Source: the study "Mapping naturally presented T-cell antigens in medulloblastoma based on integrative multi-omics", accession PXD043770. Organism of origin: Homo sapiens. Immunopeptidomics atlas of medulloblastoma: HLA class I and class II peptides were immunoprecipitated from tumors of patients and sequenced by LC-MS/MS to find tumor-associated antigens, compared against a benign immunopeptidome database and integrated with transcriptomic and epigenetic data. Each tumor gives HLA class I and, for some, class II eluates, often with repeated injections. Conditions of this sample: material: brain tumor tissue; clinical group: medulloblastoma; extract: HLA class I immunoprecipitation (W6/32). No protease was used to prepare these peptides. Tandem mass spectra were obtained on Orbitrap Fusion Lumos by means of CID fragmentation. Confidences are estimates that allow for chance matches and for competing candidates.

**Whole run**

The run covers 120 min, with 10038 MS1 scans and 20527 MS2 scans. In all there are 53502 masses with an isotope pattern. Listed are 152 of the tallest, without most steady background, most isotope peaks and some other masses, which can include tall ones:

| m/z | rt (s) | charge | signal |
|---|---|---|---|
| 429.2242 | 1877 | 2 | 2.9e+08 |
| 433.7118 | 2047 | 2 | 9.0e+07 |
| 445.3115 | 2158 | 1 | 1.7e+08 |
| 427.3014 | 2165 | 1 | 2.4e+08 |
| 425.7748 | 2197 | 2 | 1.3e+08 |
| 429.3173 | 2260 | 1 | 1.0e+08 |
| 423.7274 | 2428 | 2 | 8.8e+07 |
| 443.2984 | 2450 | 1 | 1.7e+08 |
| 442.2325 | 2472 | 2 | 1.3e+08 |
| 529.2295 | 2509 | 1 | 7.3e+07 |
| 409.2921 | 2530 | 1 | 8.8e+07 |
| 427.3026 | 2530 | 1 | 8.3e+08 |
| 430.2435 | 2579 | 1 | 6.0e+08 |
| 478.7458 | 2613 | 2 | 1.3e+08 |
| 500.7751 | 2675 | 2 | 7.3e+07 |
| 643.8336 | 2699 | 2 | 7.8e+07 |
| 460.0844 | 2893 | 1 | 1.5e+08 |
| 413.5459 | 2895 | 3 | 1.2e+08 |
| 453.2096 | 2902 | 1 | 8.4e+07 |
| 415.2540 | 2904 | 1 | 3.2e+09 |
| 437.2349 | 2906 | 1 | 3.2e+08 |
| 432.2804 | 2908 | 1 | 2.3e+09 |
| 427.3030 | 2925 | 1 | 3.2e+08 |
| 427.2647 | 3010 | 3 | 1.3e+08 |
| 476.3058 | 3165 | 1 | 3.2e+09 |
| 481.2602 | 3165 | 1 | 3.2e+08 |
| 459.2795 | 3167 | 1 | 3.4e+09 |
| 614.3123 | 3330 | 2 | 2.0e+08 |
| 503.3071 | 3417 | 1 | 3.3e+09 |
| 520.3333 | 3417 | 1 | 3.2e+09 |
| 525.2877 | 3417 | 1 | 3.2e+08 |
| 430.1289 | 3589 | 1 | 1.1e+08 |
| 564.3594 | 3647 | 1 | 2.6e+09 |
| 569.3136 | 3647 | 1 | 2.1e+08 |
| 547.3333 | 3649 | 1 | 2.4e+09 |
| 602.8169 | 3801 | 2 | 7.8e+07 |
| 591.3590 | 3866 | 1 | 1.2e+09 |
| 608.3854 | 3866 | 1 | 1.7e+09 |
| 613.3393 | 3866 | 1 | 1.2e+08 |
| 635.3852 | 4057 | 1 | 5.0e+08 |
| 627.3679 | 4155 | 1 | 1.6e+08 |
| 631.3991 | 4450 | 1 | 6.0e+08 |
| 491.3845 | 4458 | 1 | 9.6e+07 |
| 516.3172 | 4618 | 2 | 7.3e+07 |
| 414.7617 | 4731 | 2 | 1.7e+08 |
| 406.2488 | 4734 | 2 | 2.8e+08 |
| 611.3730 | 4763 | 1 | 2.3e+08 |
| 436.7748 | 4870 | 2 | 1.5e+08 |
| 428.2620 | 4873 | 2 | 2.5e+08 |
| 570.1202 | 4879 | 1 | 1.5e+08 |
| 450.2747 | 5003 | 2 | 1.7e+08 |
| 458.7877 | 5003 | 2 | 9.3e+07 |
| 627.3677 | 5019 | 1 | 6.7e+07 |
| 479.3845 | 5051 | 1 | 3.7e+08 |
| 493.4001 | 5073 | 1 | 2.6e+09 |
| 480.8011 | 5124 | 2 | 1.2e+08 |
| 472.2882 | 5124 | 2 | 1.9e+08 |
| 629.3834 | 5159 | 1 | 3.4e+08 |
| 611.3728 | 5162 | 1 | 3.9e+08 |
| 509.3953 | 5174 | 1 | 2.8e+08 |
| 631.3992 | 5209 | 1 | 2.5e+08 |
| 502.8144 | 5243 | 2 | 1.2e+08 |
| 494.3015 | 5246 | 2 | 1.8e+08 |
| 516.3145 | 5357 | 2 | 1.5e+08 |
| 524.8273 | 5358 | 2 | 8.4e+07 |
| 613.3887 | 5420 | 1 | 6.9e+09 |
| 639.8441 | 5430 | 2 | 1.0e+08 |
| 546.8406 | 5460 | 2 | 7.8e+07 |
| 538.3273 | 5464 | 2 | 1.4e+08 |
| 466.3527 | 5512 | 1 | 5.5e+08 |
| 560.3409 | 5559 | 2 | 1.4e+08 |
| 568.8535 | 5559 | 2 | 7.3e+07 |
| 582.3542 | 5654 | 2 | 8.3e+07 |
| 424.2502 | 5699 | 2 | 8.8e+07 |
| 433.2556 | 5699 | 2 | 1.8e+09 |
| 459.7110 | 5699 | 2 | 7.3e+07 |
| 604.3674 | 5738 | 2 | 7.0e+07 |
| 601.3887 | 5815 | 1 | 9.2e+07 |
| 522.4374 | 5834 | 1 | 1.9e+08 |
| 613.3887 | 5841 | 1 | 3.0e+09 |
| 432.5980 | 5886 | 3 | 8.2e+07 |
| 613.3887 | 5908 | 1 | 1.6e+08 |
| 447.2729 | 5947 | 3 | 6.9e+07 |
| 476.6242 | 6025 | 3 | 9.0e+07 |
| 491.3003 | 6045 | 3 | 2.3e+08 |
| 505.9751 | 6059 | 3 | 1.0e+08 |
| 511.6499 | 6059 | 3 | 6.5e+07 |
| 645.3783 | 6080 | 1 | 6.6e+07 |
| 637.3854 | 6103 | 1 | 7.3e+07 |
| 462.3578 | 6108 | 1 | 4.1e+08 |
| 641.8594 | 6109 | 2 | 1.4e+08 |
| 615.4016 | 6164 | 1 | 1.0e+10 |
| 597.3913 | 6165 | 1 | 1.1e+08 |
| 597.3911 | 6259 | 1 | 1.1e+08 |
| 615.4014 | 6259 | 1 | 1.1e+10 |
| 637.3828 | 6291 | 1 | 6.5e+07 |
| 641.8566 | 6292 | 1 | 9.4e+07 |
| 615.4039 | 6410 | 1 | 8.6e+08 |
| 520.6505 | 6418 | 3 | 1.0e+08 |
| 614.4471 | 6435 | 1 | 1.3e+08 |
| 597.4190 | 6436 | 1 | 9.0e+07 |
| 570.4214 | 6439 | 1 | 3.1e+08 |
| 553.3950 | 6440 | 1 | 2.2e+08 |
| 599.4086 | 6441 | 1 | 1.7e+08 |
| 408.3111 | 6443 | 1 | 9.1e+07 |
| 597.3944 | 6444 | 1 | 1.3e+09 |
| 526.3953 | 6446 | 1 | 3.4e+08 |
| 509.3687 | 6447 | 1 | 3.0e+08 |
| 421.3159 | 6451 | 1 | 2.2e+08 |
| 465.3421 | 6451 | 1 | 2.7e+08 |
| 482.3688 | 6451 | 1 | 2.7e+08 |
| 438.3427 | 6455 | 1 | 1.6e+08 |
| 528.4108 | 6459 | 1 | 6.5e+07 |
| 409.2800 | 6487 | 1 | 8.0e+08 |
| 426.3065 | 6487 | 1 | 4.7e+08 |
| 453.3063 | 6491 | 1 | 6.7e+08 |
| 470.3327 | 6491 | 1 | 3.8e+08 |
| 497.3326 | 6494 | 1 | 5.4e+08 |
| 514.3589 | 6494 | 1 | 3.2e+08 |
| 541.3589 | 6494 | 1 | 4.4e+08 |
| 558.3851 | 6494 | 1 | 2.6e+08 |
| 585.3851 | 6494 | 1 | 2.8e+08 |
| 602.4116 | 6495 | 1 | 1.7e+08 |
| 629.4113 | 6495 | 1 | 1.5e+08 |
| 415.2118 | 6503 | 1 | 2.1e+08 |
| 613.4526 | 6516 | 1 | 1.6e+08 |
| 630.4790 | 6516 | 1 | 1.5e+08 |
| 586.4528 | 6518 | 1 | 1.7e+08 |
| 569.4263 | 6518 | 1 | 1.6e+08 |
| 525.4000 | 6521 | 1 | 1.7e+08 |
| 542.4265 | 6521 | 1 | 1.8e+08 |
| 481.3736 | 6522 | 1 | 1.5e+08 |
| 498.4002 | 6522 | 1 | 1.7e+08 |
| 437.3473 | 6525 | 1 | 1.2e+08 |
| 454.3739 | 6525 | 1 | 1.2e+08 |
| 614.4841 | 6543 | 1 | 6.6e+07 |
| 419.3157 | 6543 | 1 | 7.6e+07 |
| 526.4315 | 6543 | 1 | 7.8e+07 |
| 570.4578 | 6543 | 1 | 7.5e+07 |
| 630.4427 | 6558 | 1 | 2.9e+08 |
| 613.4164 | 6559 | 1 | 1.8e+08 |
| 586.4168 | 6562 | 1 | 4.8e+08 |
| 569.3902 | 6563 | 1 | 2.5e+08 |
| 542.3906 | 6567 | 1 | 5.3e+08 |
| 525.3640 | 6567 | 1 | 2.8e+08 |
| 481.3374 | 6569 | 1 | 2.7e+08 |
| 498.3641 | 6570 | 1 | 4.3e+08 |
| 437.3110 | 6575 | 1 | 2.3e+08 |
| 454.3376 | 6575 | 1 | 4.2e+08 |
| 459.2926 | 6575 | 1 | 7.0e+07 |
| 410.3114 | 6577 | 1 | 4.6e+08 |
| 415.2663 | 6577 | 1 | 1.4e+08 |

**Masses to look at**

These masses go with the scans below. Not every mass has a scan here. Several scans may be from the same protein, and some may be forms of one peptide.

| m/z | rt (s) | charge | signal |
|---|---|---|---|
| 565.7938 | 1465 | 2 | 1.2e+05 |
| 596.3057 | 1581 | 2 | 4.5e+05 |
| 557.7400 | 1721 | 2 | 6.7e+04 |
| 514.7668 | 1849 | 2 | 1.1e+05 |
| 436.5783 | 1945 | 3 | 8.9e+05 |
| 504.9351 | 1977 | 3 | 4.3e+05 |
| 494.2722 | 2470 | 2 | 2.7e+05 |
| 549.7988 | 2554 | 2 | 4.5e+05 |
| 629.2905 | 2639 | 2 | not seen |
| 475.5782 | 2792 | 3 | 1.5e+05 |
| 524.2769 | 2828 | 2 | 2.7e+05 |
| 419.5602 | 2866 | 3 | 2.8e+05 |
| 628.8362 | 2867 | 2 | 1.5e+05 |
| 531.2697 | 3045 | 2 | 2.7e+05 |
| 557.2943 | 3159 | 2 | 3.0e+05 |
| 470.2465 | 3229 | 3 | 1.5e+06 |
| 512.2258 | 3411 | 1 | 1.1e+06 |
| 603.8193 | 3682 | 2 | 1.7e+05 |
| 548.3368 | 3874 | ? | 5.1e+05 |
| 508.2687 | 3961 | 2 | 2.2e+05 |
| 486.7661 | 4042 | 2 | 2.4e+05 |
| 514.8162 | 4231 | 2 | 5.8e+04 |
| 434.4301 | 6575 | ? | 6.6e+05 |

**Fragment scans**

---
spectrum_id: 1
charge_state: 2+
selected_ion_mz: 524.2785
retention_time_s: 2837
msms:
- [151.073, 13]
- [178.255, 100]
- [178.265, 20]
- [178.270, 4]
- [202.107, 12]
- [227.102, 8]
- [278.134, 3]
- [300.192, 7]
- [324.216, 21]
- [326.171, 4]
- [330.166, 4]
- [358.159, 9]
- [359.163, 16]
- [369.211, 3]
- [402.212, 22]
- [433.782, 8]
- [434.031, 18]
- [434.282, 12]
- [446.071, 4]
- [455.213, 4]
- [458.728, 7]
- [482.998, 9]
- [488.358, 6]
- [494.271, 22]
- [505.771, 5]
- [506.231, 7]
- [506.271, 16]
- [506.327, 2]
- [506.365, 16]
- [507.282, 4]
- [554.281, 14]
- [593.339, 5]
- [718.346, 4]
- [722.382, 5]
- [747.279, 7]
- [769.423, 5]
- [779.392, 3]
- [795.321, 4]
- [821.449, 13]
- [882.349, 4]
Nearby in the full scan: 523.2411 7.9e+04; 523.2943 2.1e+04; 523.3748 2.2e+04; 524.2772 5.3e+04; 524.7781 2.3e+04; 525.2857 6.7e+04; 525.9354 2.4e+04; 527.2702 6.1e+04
Proposed peptide: PEVEVPQHL - high
Peak assignments: b2 = 227.102 | b3 = 326.171 | b4 = 455.213 | b8++ = 458.728 | y4 = 494.271 | b5 = 554.281 | y5 = 593.339 | y6 = 722.382 | b7 = 779.392 | y7 = 821.449

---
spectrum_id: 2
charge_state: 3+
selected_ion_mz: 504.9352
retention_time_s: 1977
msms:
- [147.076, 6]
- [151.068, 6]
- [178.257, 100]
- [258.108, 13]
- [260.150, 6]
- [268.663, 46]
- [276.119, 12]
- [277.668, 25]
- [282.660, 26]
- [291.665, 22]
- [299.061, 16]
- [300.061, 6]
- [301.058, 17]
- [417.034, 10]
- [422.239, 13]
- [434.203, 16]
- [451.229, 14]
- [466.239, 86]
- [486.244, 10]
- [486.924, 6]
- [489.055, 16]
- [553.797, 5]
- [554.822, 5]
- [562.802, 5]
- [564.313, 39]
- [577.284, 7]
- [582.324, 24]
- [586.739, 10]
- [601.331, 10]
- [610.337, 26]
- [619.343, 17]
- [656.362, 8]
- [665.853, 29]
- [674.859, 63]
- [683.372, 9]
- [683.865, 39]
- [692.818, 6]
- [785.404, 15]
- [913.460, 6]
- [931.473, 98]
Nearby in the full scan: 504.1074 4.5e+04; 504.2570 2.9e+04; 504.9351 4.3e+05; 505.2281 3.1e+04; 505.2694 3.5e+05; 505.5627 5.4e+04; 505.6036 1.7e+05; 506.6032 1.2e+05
Proposed peptide: EKNPLPSKETIEQ - fairly high
Peak assignments: y1 = 147.076 | y2-H2O = 258.108 | y2 = 276.119 | b5-H2O++ = 282.660 | b5++ = 291.665 | int. NPLP = 422.239 | b4-H2O = 451.229 | y8++ = 466.239 | b10-H2O++ = 553.797 | b10++ = 562.802 | b5-H2O = 564.313 | b5 = 582.324 | b11-H2O++ = 610.337 | b11++ = 619.343 | int. PSKETI = 656.362 | b12-H2O++ = 674.859 | y12-H2O++ = 683.372 | b12++ = 683.865 | y8-H2O = 913.460 | y8 = 931.473

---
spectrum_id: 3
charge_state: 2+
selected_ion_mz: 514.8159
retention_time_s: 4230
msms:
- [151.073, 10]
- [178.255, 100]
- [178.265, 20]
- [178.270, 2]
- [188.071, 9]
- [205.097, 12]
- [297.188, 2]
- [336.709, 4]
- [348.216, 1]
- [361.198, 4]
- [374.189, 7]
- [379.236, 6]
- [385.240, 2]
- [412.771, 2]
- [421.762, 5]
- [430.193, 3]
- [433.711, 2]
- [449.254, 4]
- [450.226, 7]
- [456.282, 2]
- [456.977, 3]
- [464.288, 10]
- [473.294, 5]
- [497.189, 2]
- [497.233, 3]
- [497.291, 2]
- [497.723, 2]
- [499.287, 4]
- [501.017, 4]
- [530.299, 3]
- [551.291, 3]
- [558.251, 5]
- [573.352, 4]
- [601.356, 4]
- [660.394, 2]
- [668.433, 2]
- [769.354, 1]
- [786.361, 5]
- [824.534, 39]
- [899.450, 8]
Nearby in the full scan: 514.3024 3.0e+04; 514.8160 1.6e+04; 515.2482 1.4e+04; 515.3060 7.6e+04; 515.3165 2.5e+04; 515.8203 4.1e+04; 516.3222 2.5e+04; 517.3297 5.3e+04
Proposed peptide: AVLTAVLRW - fairly high
Peak assignments: y1 = 205.097 | y2 = 361.198 | b4 = 385.240 | b8++ = 412.771 | b5 = 456.282 | y4 = 573.352 | b7 = 668.433 | b8 = 824.534

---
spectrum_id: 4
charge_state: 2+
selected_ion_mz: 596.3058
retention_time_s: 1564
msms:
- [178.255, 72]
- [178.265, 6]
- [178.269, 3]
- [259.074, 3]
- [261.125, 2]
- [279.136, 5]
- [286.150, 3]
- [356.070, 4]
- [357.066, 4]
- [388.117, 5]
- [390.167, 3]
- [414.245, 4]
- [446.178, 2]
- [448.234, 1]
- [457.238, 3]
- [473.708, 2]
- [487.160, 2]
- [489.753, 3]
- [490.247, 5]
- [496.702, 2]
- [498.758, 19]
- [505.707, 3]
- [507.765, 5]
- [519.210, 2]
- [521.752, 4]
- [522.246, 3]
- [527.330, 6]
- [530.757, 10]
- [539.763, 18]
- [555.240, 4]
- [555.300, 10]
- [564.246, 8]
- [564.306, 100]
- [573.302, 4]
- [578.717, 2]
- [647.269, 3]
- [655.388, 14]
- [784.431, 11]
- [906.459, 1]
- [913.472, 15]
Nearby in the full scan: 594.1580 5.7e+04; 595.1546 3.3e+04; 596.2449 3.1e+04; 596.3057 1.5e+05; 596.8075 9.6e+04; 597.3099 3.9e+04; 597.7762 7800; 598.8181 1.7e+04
Proposed peptide: REKLQEEM(+15.99)L - high
Peak assignments: y2-H2O = 261.125 | y2 = 279.136 | b2 = 286.150 | y3-H2O = 390.167 | b3 = 414.245 | b7-H2O++ = 448.234 | b7++ = 457.238 | y4-H2O = 519.210 | b8-H2O++ = 521.752 | b8-NH3++ = 522.246 | b4 = 527.330 | b8++ = 530.757 | p-CH4SO++ = 564.306 | y5-H2O = 647.269 | b5 = 655.388 | b6 = 784.431 | y7 = 906.459 | b7 = 913.472

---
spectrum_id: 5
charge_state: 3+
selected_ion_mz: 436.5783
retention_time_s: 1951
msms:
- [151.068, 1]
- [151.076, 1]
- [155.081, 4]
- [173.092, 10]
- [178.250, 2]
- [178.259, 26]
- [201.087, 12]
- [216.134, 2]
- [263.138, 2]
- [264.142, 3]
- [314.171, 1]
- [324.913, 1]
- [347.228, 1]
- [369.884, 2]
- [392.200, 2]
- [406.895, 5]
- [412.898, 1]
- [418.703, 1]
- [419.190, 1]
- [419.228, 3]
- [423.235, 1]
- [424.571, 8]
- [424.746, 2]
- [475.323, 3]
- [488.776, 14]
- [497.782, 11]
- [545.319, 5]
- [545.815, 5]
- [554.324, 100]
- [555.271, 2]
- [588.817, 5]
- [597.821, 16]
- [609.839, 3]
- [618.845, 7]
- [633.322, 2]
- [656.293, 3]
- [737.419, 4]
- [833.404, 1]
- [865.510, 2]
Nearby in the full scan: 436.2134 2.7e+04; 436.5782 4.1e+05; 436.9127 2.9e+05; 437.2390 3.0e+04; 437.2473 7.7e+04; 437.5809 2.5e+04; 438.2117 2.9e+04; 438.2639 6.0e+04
Proposed peptide: AEIEKFDKSKL - high
Peak assignments: a2 = 173.092 | b2 = 201.087 | int. KS = 216.134 | b3 = 314.171 | y3 = 347.228 | y9+++ = 369.884 | y10+++ = 412.898 | y7-NH3++ = 424.746 | y4 = 475.323 | y8-H2O++ = 488.776 | y8++ = 497.782 | y9-H2O++ = 545.319 | y9-NH3++ = 545.815 | y9++ = 554.324 | b10++ = 588.817 | y10-H2O++ = 609.839 | y10++ = 618.845 | y6 = 737.419 | b7 = 833.404 | y7 = 865.510

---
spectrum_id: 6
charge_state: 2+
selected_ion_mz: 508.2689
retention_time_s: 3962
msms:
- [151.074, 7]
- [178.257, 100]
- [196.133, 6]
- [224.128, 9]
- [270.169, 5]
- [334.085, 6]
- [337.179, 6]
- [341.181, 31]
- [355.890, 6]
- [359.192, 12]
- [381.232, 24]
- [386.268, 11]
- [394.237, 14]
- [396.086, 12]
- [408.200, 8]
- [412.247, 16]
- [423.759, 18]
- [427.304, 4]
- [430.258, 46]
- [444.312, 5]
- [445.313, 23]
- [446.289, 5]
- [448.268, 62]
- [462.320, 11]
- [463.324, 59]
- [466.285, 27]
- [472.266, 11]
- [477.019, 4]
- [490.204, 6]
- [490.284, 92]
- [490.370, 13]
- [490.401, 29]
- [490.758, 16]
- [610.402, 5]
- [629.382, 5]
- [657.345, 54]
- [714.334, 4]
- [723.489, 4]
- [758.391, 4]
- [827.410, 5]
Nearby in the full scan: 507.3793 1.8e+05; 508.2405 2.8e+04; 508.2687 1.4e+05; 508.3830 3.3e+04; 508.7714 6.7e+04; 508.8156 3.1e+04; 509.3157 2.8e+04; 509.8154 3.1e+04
Proposed peptide: GISTPEELGL - fairly high or KTEPEELAV - very low
Different peptides fit this precursor.
Peak assignments for the leading candidate: b4-H2O = 341.181 | b4 = 359.192 | y6 = 657.345 | b7 = 714.334 | y7 = 758.391 | b8 = 827.410

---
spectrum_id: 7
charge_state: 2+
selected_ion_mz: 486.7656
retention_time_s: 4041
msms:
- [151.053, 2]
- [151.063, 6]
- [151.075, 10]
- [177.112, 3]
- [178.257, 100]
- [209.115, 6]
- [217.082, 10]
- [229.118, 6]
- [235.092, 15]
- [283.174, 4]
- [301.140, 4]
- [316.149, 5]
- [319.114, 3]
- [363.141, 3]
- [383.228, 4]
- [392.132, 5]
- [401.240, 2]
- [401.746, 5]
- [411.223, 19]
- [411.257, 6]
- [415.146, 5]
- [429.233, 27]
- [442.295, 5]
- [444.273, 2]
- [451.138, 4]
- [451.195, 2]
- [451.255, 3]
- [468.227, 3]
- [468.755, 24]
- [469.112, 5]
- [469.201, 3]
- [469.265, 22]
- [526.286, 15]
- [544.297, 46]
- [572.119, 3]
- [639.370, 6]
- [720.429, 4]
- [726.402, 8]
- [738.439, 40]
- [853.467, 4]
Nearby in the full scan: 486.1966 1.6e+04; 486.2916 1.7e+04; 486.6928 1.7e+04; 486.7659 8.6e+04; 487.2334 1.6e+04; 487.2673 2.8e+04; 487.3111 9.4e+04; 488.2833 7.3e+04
Proposed peptide: LDSLPLVDT - high
Peak assignments: y2-H2O = 217.082 | b2 = 229.118 | y2 = 235.092 | b3 = 316.149 | a4 = 401.240 | b4-H2O = 411.223 | int. SLPL = 411.257 | b4 = 429.233 | b5 = 526.286 | y5 = 544.297 | b6 = 639.370 | b7-H2O = 720.429 | y7-H2O = 726.402 | b7 = 738.439 | b8 = 853.467

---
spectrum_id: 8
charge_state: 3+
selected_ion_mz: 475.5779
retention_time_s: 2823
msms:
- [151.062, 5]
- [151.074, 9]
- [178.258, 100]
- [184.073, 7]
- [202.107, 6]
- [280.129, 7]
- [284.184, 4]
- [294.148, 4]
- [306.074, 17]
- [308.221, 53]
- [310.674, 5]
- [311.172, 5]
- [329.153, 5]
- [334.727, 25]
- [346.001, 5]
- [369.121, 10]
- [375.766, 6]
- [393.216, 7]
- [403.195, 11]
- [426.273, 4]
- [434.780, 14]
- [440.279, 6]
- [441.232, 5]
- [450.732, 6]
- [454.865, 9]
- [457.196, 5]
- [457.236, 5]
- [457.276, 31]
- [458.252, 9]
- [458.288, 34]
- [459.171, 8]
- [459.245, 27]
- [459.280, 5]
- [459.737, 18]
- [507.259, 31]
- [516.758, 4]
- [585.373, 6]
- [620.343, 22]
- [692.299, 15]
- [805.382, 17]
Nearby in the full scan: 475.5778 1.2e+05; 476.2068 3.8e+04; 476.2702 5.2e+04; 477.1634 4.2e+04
Proposed peptide: REYQDLLNVKM(+15.99) - high
Peak assignments: y2 = 294.148 | y5++ = 310.674 | y3 = 393.216 | b6++ = 403.195 | b7-H2O++ = 450.732 | b7++ = 459.737 | y4 = 507.259 | b8++ = 516.758 | y5 = 620.343 | b5 = 692.299 | b6 = 805.382

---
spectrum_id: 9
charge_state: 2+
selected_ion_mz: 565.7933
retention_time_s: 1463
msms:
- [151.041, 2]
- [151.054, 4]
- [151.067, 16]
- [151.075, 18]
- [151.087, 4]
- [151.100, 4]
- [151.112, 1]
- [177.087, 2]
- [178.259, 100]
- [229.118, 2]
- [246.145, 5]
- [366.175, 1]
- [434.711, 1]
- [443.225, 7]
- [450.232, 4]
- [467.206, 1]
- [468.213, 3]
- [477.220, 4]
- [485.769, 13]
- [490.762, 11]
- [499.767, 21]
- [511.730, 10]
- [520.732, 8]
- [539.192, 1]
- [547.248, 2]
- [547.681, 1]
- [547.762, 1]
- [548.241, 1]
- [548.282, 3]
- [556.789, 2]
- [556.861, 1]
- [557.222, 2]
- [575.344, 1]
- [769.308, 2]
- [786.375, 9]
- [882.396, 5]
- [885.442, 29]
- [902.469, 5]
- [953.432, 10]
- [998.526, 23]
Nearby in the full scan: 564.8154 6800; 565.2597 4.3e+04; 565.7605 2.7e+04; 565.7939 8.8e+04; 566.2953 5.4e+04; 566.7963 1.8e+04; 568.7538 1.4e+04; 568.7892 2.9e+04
Proposed peptide: VETRDGQVIN - fairly high
Peak assignments: b2 = 229.118 | y2 = 246.145 | b8-NH3++ = 434.711 | b8++ = 443.225 | b9-H2O++ = 490.762 | b9++ = 499.767 | p-H2O++ = 556.789 | b7 = 786.375 | b8 = 885.442 | y8 = 902.469 | b9 = 998.526

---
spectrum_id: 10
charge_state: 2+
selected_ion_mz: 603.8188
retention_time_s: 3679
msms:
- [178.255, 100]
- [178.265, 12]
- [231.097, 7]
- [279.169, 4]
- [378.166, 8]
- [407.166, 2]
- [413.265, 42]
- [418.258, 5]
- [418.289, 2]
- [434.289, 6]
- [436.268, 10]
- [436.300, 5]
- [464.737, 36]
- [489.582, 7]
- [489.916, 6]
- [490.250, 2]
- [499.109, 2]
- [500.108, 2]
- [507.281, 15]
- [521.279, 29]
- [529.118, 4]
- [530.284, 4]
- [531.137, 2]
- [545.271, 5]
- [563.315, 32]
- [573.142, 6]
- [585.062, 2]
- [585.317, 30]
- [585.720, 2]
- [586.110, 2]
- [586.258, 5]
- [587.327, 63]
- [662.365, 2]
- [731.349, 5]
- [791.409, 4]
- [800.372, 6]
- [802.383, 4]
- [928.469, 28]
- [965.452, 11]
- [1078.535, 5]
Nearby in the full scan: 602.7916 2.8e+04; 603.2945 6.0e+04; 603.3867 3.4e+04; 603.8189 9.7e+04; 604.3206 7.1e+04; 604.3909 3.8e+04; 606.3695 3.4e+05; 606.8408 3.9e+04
Proposed peptide: KLYAWEHIF - high
Peak assignments: y2 = 279.169 | b7++ = 464.737 | b8++ = 521.279 | y4 = 545.271 | b5 = 662.365 | y5 = 731.349 | b6 = 791.409 | y6 = 802.383 | b7 = 928.469 | y7 = 965.452 | y8 = 1078.535

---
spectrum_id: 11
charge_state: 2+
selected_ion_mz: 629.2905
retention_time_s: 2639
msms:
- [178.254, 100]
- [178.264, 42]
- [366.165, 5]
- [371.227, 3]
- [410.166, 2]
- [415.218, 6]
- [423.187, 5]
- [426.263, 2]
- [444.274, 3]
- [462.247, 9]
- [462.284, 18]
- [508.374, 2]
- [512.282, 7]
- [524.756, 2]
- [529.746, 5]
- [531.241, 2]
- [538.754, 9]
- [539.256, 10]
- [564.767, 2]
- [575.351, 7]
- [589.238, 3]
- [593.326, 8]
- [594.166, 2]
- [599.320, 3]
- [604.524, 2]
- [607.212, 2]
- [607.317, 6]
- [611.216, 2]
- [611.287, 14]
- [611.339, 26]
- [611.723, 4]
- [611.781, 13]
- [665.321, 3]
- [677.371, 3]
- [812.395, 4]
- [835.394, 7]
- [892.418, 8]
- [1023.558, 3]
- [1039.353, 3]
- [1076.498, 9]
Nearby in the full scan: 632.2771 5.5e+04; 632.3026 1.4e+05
Proposed peptide: (+42.01)-SSTQFNKGPSY - high
Peak assignments: y3 = 366.165 | y4 = 423.187 | b10-H2O++ = 529.746 | b10++ = 538.754 | b10++ iso1 = 539.256 | y10++ = 564.767 | y6 = 665.321 | y7 = 812.395 | b7 = 835.394 | b8 = 892.418 | b10 = 1076.498

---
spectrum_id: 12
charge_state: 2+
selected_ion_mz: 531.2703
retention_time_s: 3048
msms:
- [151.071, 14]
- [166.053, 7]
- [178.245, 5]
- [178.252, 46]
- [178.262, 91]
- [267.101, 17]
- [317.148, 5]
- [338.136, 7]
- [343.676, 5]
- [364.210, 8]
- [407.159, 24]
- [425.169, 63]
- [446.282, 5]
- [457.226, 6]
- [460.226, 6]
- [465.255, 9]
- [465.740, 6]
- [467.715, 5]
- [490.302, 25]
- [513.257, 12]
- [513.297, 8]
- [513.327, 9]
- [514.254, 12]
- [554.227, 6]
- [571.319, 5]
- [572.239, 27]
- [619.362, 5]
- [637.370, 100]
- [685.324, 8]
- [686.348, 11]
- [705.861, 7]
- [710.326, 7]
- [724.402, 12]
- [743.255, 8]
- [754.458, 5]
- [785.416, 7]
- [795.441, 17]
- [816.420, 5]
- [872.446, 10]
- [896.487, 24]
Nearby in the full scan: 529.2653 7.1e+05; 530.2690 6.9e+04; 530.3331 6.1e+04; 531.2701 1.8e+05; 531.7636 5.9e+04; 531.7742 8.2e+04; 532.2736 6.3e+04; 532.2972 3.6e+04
Proposed peptide: KTFLFSATM(+15.99) - high
Peak assignments: y1 = 166.053 | y2 = 267.101 | y3 = 338.136 | y4-H2O = 407.159 | y4 = 425.169 | b4 = 490.302 | y5-H2O = 554.227 | y5 = 572.239 | b5-H2O = 619.362 | b5 = 637.370 | y6 = 685.324 | b6 = 724.402 | b7 = 795.441 | b8 = 896.487

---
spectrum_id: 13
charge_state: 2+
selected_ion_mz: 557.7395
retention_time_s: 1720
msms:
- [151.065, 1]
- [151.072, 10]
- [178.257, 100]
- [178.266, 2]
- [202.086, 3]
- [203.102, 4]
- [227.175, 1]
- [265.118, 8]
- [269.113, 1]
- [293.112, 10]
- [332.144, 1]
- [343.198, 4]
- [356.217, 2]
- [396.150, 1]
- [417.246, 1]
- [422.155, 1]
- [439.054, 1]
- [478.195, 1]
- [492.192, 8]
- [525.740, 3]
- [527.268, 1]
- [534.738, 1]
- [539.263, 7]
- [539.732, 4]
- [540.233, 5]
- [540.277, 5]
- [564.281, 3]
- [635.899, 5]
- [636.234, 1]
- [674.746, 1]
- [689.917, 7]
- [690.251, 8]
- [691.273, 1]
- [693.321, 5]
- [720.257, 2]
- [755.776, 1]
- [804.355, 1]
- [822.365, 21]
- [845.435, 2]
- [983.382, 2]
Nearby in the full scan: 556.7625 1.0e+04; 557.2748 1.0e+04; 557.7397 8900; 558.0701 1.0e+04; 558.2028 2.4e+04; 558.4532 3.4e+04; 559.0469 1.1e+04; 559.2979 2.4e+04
Proposed peptide: YEEEM(+15.99)REL - high
Peak assignments: a2 = 265.118 | b2 = 293.112 | y3 = 417.246 | b3 = 422.155 | b7++ = 492.192 | p-CH4SO++ = 525.740 | y4 = 564.281 | y5 = 693.321 | y6-H2O = 804.355 | y6 = 822.365 | b7 = 983.382

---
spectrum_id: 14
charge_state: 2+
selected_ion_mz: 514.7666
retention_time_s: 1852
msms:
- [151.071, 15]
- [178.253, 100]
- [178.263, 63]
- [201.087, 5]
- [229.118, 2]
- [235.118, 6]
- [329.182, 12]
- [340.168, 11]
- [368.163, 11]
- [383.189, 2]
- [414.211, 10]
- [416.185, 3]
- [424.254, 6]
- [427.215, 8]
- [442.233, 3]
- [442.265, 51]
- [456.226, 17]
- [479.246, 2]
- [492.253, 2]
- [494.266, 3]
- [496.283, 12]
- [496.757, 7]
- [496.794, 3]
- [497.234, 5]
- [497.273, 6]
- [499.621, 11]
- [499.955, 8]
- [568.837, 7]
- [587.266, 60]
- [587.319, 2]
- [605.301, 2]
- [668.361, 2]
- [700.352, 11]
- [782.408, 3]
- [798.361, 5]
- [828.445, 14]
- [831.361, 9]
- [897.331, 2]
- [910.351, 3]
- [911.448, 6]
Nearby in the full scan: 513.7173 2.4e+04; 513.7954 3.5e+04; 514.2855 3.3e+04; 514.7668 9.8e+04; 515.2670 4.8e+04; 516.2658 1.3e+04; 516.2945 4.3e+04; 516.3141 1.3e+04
Proposed peptide: AEKIPENEV - high
Peak assignments: b2 = 201.087 | y2-H2O = 229.118 | b3 = 329.182 | b7-NH3++ = 383.189 | b4-H2O = 424.254 | b4 = 442.265 | b8++ = 456.226 | y8++ = 479.246 | y5 = 587.266 | b6 = 668.361 | y6 = 700.352 | b7 = 782.408 | y7 = 828.445 | b8 = 911.448

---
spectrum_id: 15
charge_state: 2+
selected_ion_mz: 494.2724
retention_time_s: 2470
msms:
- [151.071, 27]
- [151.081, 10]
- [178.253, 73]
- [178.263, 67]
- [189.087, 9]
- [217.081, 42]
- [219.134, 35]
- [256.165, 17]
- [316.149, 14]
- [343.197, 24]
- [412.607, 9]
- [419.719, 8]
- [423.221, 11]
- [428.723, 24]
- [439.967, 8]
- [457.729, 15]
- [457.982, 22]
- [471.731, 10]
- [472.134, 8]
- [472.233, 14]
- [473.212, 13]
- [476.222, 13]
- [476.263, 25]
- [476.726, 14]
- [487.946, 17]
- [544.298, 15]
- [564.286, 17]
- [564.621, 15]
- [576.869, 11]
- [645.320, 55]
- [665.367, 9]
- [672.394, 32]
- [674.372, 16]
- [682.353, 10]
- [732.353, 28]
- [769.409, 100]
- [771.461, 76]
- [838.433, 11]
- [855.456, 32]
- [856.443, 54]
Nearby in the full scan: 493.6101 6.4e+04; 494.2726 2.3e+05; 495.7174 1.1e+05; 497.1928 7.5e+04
Proposed peptide: SEVKPEVSL - high
Peak assignments: a2 = 189.087 | b2 = 217.081 | y2 = 219.134 | b3 = 316.149 | b8-H2O++ = 419.719 | b8++ = 428.723 | y5 = 544.298 | y6 = 672.394 | b7 = 769.409 | y7 = 771.461 | b8-H2O = 838.433 | b8 = 856.443

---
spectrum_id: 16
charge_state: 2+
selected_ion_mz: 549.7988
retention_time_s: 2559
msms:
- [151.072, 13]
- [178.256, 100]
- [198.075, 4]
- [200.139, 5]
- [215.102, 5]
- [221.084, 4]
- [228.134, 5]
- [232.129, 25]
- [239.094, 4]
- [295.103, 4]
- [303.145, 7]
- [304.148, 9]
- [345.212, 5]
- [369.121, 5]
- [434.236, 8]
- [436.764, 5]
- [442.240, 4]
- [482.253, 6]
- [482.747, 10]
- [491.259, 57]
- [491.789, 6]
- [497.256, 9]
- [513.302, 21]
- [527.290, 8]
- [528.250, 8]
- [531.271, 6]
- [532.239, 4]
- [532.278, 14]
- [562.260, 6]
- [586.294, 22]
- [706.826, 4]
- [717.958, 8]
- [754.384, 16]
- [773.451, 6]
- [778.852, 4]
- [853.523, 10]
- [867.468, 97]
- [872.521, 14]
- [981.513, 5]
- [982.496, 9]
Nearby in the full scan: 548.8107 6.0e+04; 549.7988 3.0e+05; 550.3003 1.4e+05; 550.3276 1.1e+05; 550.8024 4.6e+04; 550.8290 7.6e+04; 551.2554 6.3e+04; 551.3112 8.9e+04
Proposed peptide: DAVRGSPAINV - high
Peak assignments: int. IN-CO = 200.139 | y2-NH3 = 215.102 | int. IN = 228.134 | y2 = 232.129 | y3 = 345.212 | b9++ = 434.236 | b4 = 442.240 | b10-H2O++ = 482.253 | b10-NH3++ = 482.747 | b10++ = 491.259 | y5 = 513.302 | b6 = 586.294 | b8 = 754.384 | b9 = 867.468 | b10 = 981.513

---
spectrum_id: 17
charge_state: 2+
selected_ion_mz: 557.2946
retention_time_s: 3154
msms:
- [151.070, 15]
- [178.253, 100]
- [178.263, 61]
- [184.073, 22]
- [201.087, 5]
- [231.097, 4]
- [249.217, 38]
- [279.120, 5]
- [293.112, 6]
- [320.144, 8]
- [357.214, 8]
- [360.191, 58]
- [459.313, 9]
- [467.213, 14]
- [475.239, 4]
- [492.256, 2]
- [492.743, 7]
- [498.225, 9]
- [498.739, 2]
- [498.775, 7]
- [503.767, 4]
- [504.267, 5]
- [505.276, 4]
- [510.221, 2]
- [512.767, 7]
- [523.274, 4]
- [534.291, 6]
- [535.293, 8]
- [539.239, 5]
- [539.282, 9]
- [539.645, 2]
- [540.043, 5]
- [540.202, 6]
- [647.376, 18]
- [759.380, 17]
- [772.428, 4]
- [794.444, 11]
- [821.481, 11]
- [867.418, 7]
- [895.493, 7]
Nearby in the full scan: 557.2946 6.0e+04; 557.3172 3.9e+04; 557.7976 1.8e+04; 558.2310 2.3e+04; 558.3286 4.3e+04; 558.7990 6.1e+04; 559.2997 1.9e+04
Proposed peptide: YEKILFTEA - high
Peak assignments: y2-H2O = 201.087 | b2 = 293.112 | y3 = 320.144 | y4 = 467.213 | b8-H2O++ = 503.767 | b8-H2O++ iso1 = 504.267 | b8++ = 512.767 | b4 = 534.291 | b5 = 647.376 | b6 = 794.444 | y7 = 821.481 | b7 = 895.493

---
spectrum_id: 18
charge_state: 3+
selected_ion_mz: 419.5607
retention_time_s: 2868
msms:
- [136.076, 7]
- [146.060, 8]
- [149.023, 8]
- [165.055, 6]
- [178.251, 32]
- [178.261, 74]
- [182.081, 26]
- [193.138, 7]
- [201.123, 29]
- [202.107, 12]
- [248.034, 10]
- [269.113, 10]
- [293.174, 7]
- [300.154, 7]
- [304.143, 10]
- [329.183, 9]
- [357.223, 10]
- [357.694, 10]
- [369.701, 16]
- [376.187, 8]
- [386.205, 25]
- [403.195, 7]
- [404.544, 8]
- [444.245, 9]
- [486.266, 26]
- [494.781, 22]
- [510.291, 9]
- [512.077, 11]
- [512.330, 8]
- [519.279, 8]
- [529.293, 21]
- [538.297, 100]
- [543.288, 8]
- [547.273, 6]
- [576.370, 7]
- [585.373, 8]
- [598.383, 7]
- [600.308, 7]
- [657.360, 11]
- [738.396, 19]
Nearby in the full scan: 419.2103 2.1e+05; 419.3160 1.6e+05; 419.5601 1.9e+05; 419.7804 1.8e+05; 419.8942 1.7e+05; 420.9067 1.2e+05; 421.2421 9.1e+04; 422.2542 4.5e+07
Proposed peptide: RSLEGGFKISY - high
Peak assignments: immonium Y = 136.076 | y1 = 182.081 | int. SL = 201.123 | y2 = 269.113 | int. LEG = 300.154 | y5++ = 329.183 | b3 = 357.223 | y6++ = 357.694 | y7++ = 386.205 | b4 = 486.266 | b9++ = 494.781 | y4 = 510.291 | b10-H2O++ = 529.293 | b10++ = 538.297 | b5 = 543.288 | b6 = 600.308 | y5 = 657.360

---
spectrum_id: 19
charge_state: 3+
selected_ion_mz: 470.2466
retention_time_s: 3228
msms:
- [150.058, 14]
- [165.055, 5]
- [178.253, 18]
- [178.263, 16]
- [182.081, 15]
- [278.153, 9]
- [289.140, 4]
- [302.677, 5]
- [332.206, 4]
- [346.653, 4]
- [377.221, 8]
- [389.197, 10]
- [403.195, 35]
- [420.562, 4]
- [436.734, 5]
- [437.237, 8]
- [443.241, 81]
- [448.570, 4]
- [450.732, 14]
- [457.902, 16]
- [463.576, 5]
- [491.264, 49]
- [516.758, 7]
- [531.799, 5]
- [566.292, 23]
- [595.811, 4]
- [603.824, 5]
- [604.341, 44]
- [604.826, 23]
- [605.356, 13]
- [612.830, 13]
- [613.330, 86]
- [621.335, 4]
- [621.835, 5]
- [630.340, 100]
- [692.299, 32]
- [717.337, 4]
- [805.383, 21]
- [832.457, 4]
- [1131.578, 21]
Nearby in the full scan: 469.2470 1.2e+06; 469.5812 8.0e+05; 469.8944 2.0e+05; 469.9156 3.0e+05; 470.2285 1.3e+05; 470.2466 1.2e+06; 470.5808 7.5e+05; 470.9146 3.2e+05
Against scan 8, this peptide measures about 15.99 Da lighter. The peaks in common include scan 8's b5, b6, b6++ and b8++. Shifted by that mass, divided by the ion's charge: scan 8's y2 to 278.153, y3 to 377.221, y4 to 491.264, y5++ to 302.677.
Proposed peptide: REYQDLLNVKM - high
Peak assignments: y1 = 150.058 | y2 = 278.153 | b4++ = 289.140 | y5++ = 302.677 | b5++ = 346.653 | y3 = 377.221 | b6++ = 403.195 | b7-H2O++ = 450.732 | y4 = 491.264 | b8++ = 516.758 | b9++ = 566.292 | b10-H2O++ = 621.335 | b10-H2O++ iso1 = 621.835 | b10++ = 630.340 | b5 = 692.299 | b6 = 805.383 | y7 = 832.457 | b9 = 1131.578

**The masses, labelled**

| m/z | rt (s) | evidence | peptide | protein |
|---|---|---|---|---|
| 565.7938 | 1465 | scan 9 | VETRDGQVIN | VIM |
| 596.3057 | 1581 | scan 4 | REKLQEEM(+15.99)L | VIM |
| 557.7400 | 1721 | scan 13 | YEEEM(+15.99)REL | VIM |
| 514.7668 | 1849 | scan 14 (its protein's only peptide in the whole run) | AEKIPENEV | ITSN1 (rests on one peptide) |
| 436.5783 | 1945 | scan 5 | AEIEKFDKSKL | TMSB4X (or a close relative) |
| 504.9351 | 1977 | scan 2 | EKNPLPSKETIEQ | TMSB4X |
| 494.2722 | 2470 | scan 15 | SEVKPEVSL | ARMCX1 |
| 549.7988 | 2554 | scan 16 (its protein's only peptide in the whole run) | DAVRGSPAINV | TTR (rests on one peptide) |
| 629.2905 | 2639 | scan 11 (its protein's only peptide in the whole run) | (+42.01)-SSTQFNKGPSY | CNN2 (rests on one peptide) |
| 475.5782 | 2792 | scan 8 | REYQDLLNVKM(+15.99) | VIM (or a close relative) |
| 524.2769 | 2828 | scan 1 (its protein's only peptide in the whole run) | PEVEVPQHL | NUCB1 (rests on one peptide) |
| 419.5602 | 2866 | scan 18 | RSLEGGFKISY | POGZ |
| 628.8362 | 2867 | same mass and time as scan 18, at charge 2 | RSLEGGFKISY | POGZ |
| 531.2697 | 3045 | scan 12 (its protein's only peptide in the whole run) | KTFLFSATM(+15.99) | DDX47 (rests on one peptide) |
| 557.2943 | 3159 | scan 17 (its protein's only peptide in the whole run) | YEKILFTEA | PSMD8 (rests on one peptide) |
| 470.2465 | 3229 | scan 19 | REYQDLLNVKM | VIM (or a close relative) |
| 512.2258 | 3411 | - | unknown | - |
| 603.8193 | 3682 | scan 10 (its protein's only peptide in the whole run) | KLYAWEHIF | ABCC9 (rests on one peptide) |
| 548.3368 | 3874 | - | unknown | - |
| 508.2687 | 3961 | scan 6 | GISTPEELGL | COX5A |
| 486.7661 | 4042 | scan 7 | LDSLPLVDT | VIM |
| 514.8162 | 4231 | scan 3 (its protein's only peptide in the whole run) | AVLTAVLRW | MS4A6A (rests on one peptide) |
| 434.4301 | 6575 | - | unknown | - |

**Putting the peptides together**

- Scans 2 and 5: 2 peptides of Thymosin beta-4 (TMSB4X, P62328). These scans cover residues 8-18 and 25-37 of its 44 residues. 1 of the peptides could also come from a close relative.
- Scans 4, 7, 8, 9, 13 and 19: 5 peptides of Vimentin (VIM, P08670). These scans cover residues 150-157, 186-194, 381-391, 428-436 and 447-456 of its 466 residues. 1 of the peptides could also come from a close relative.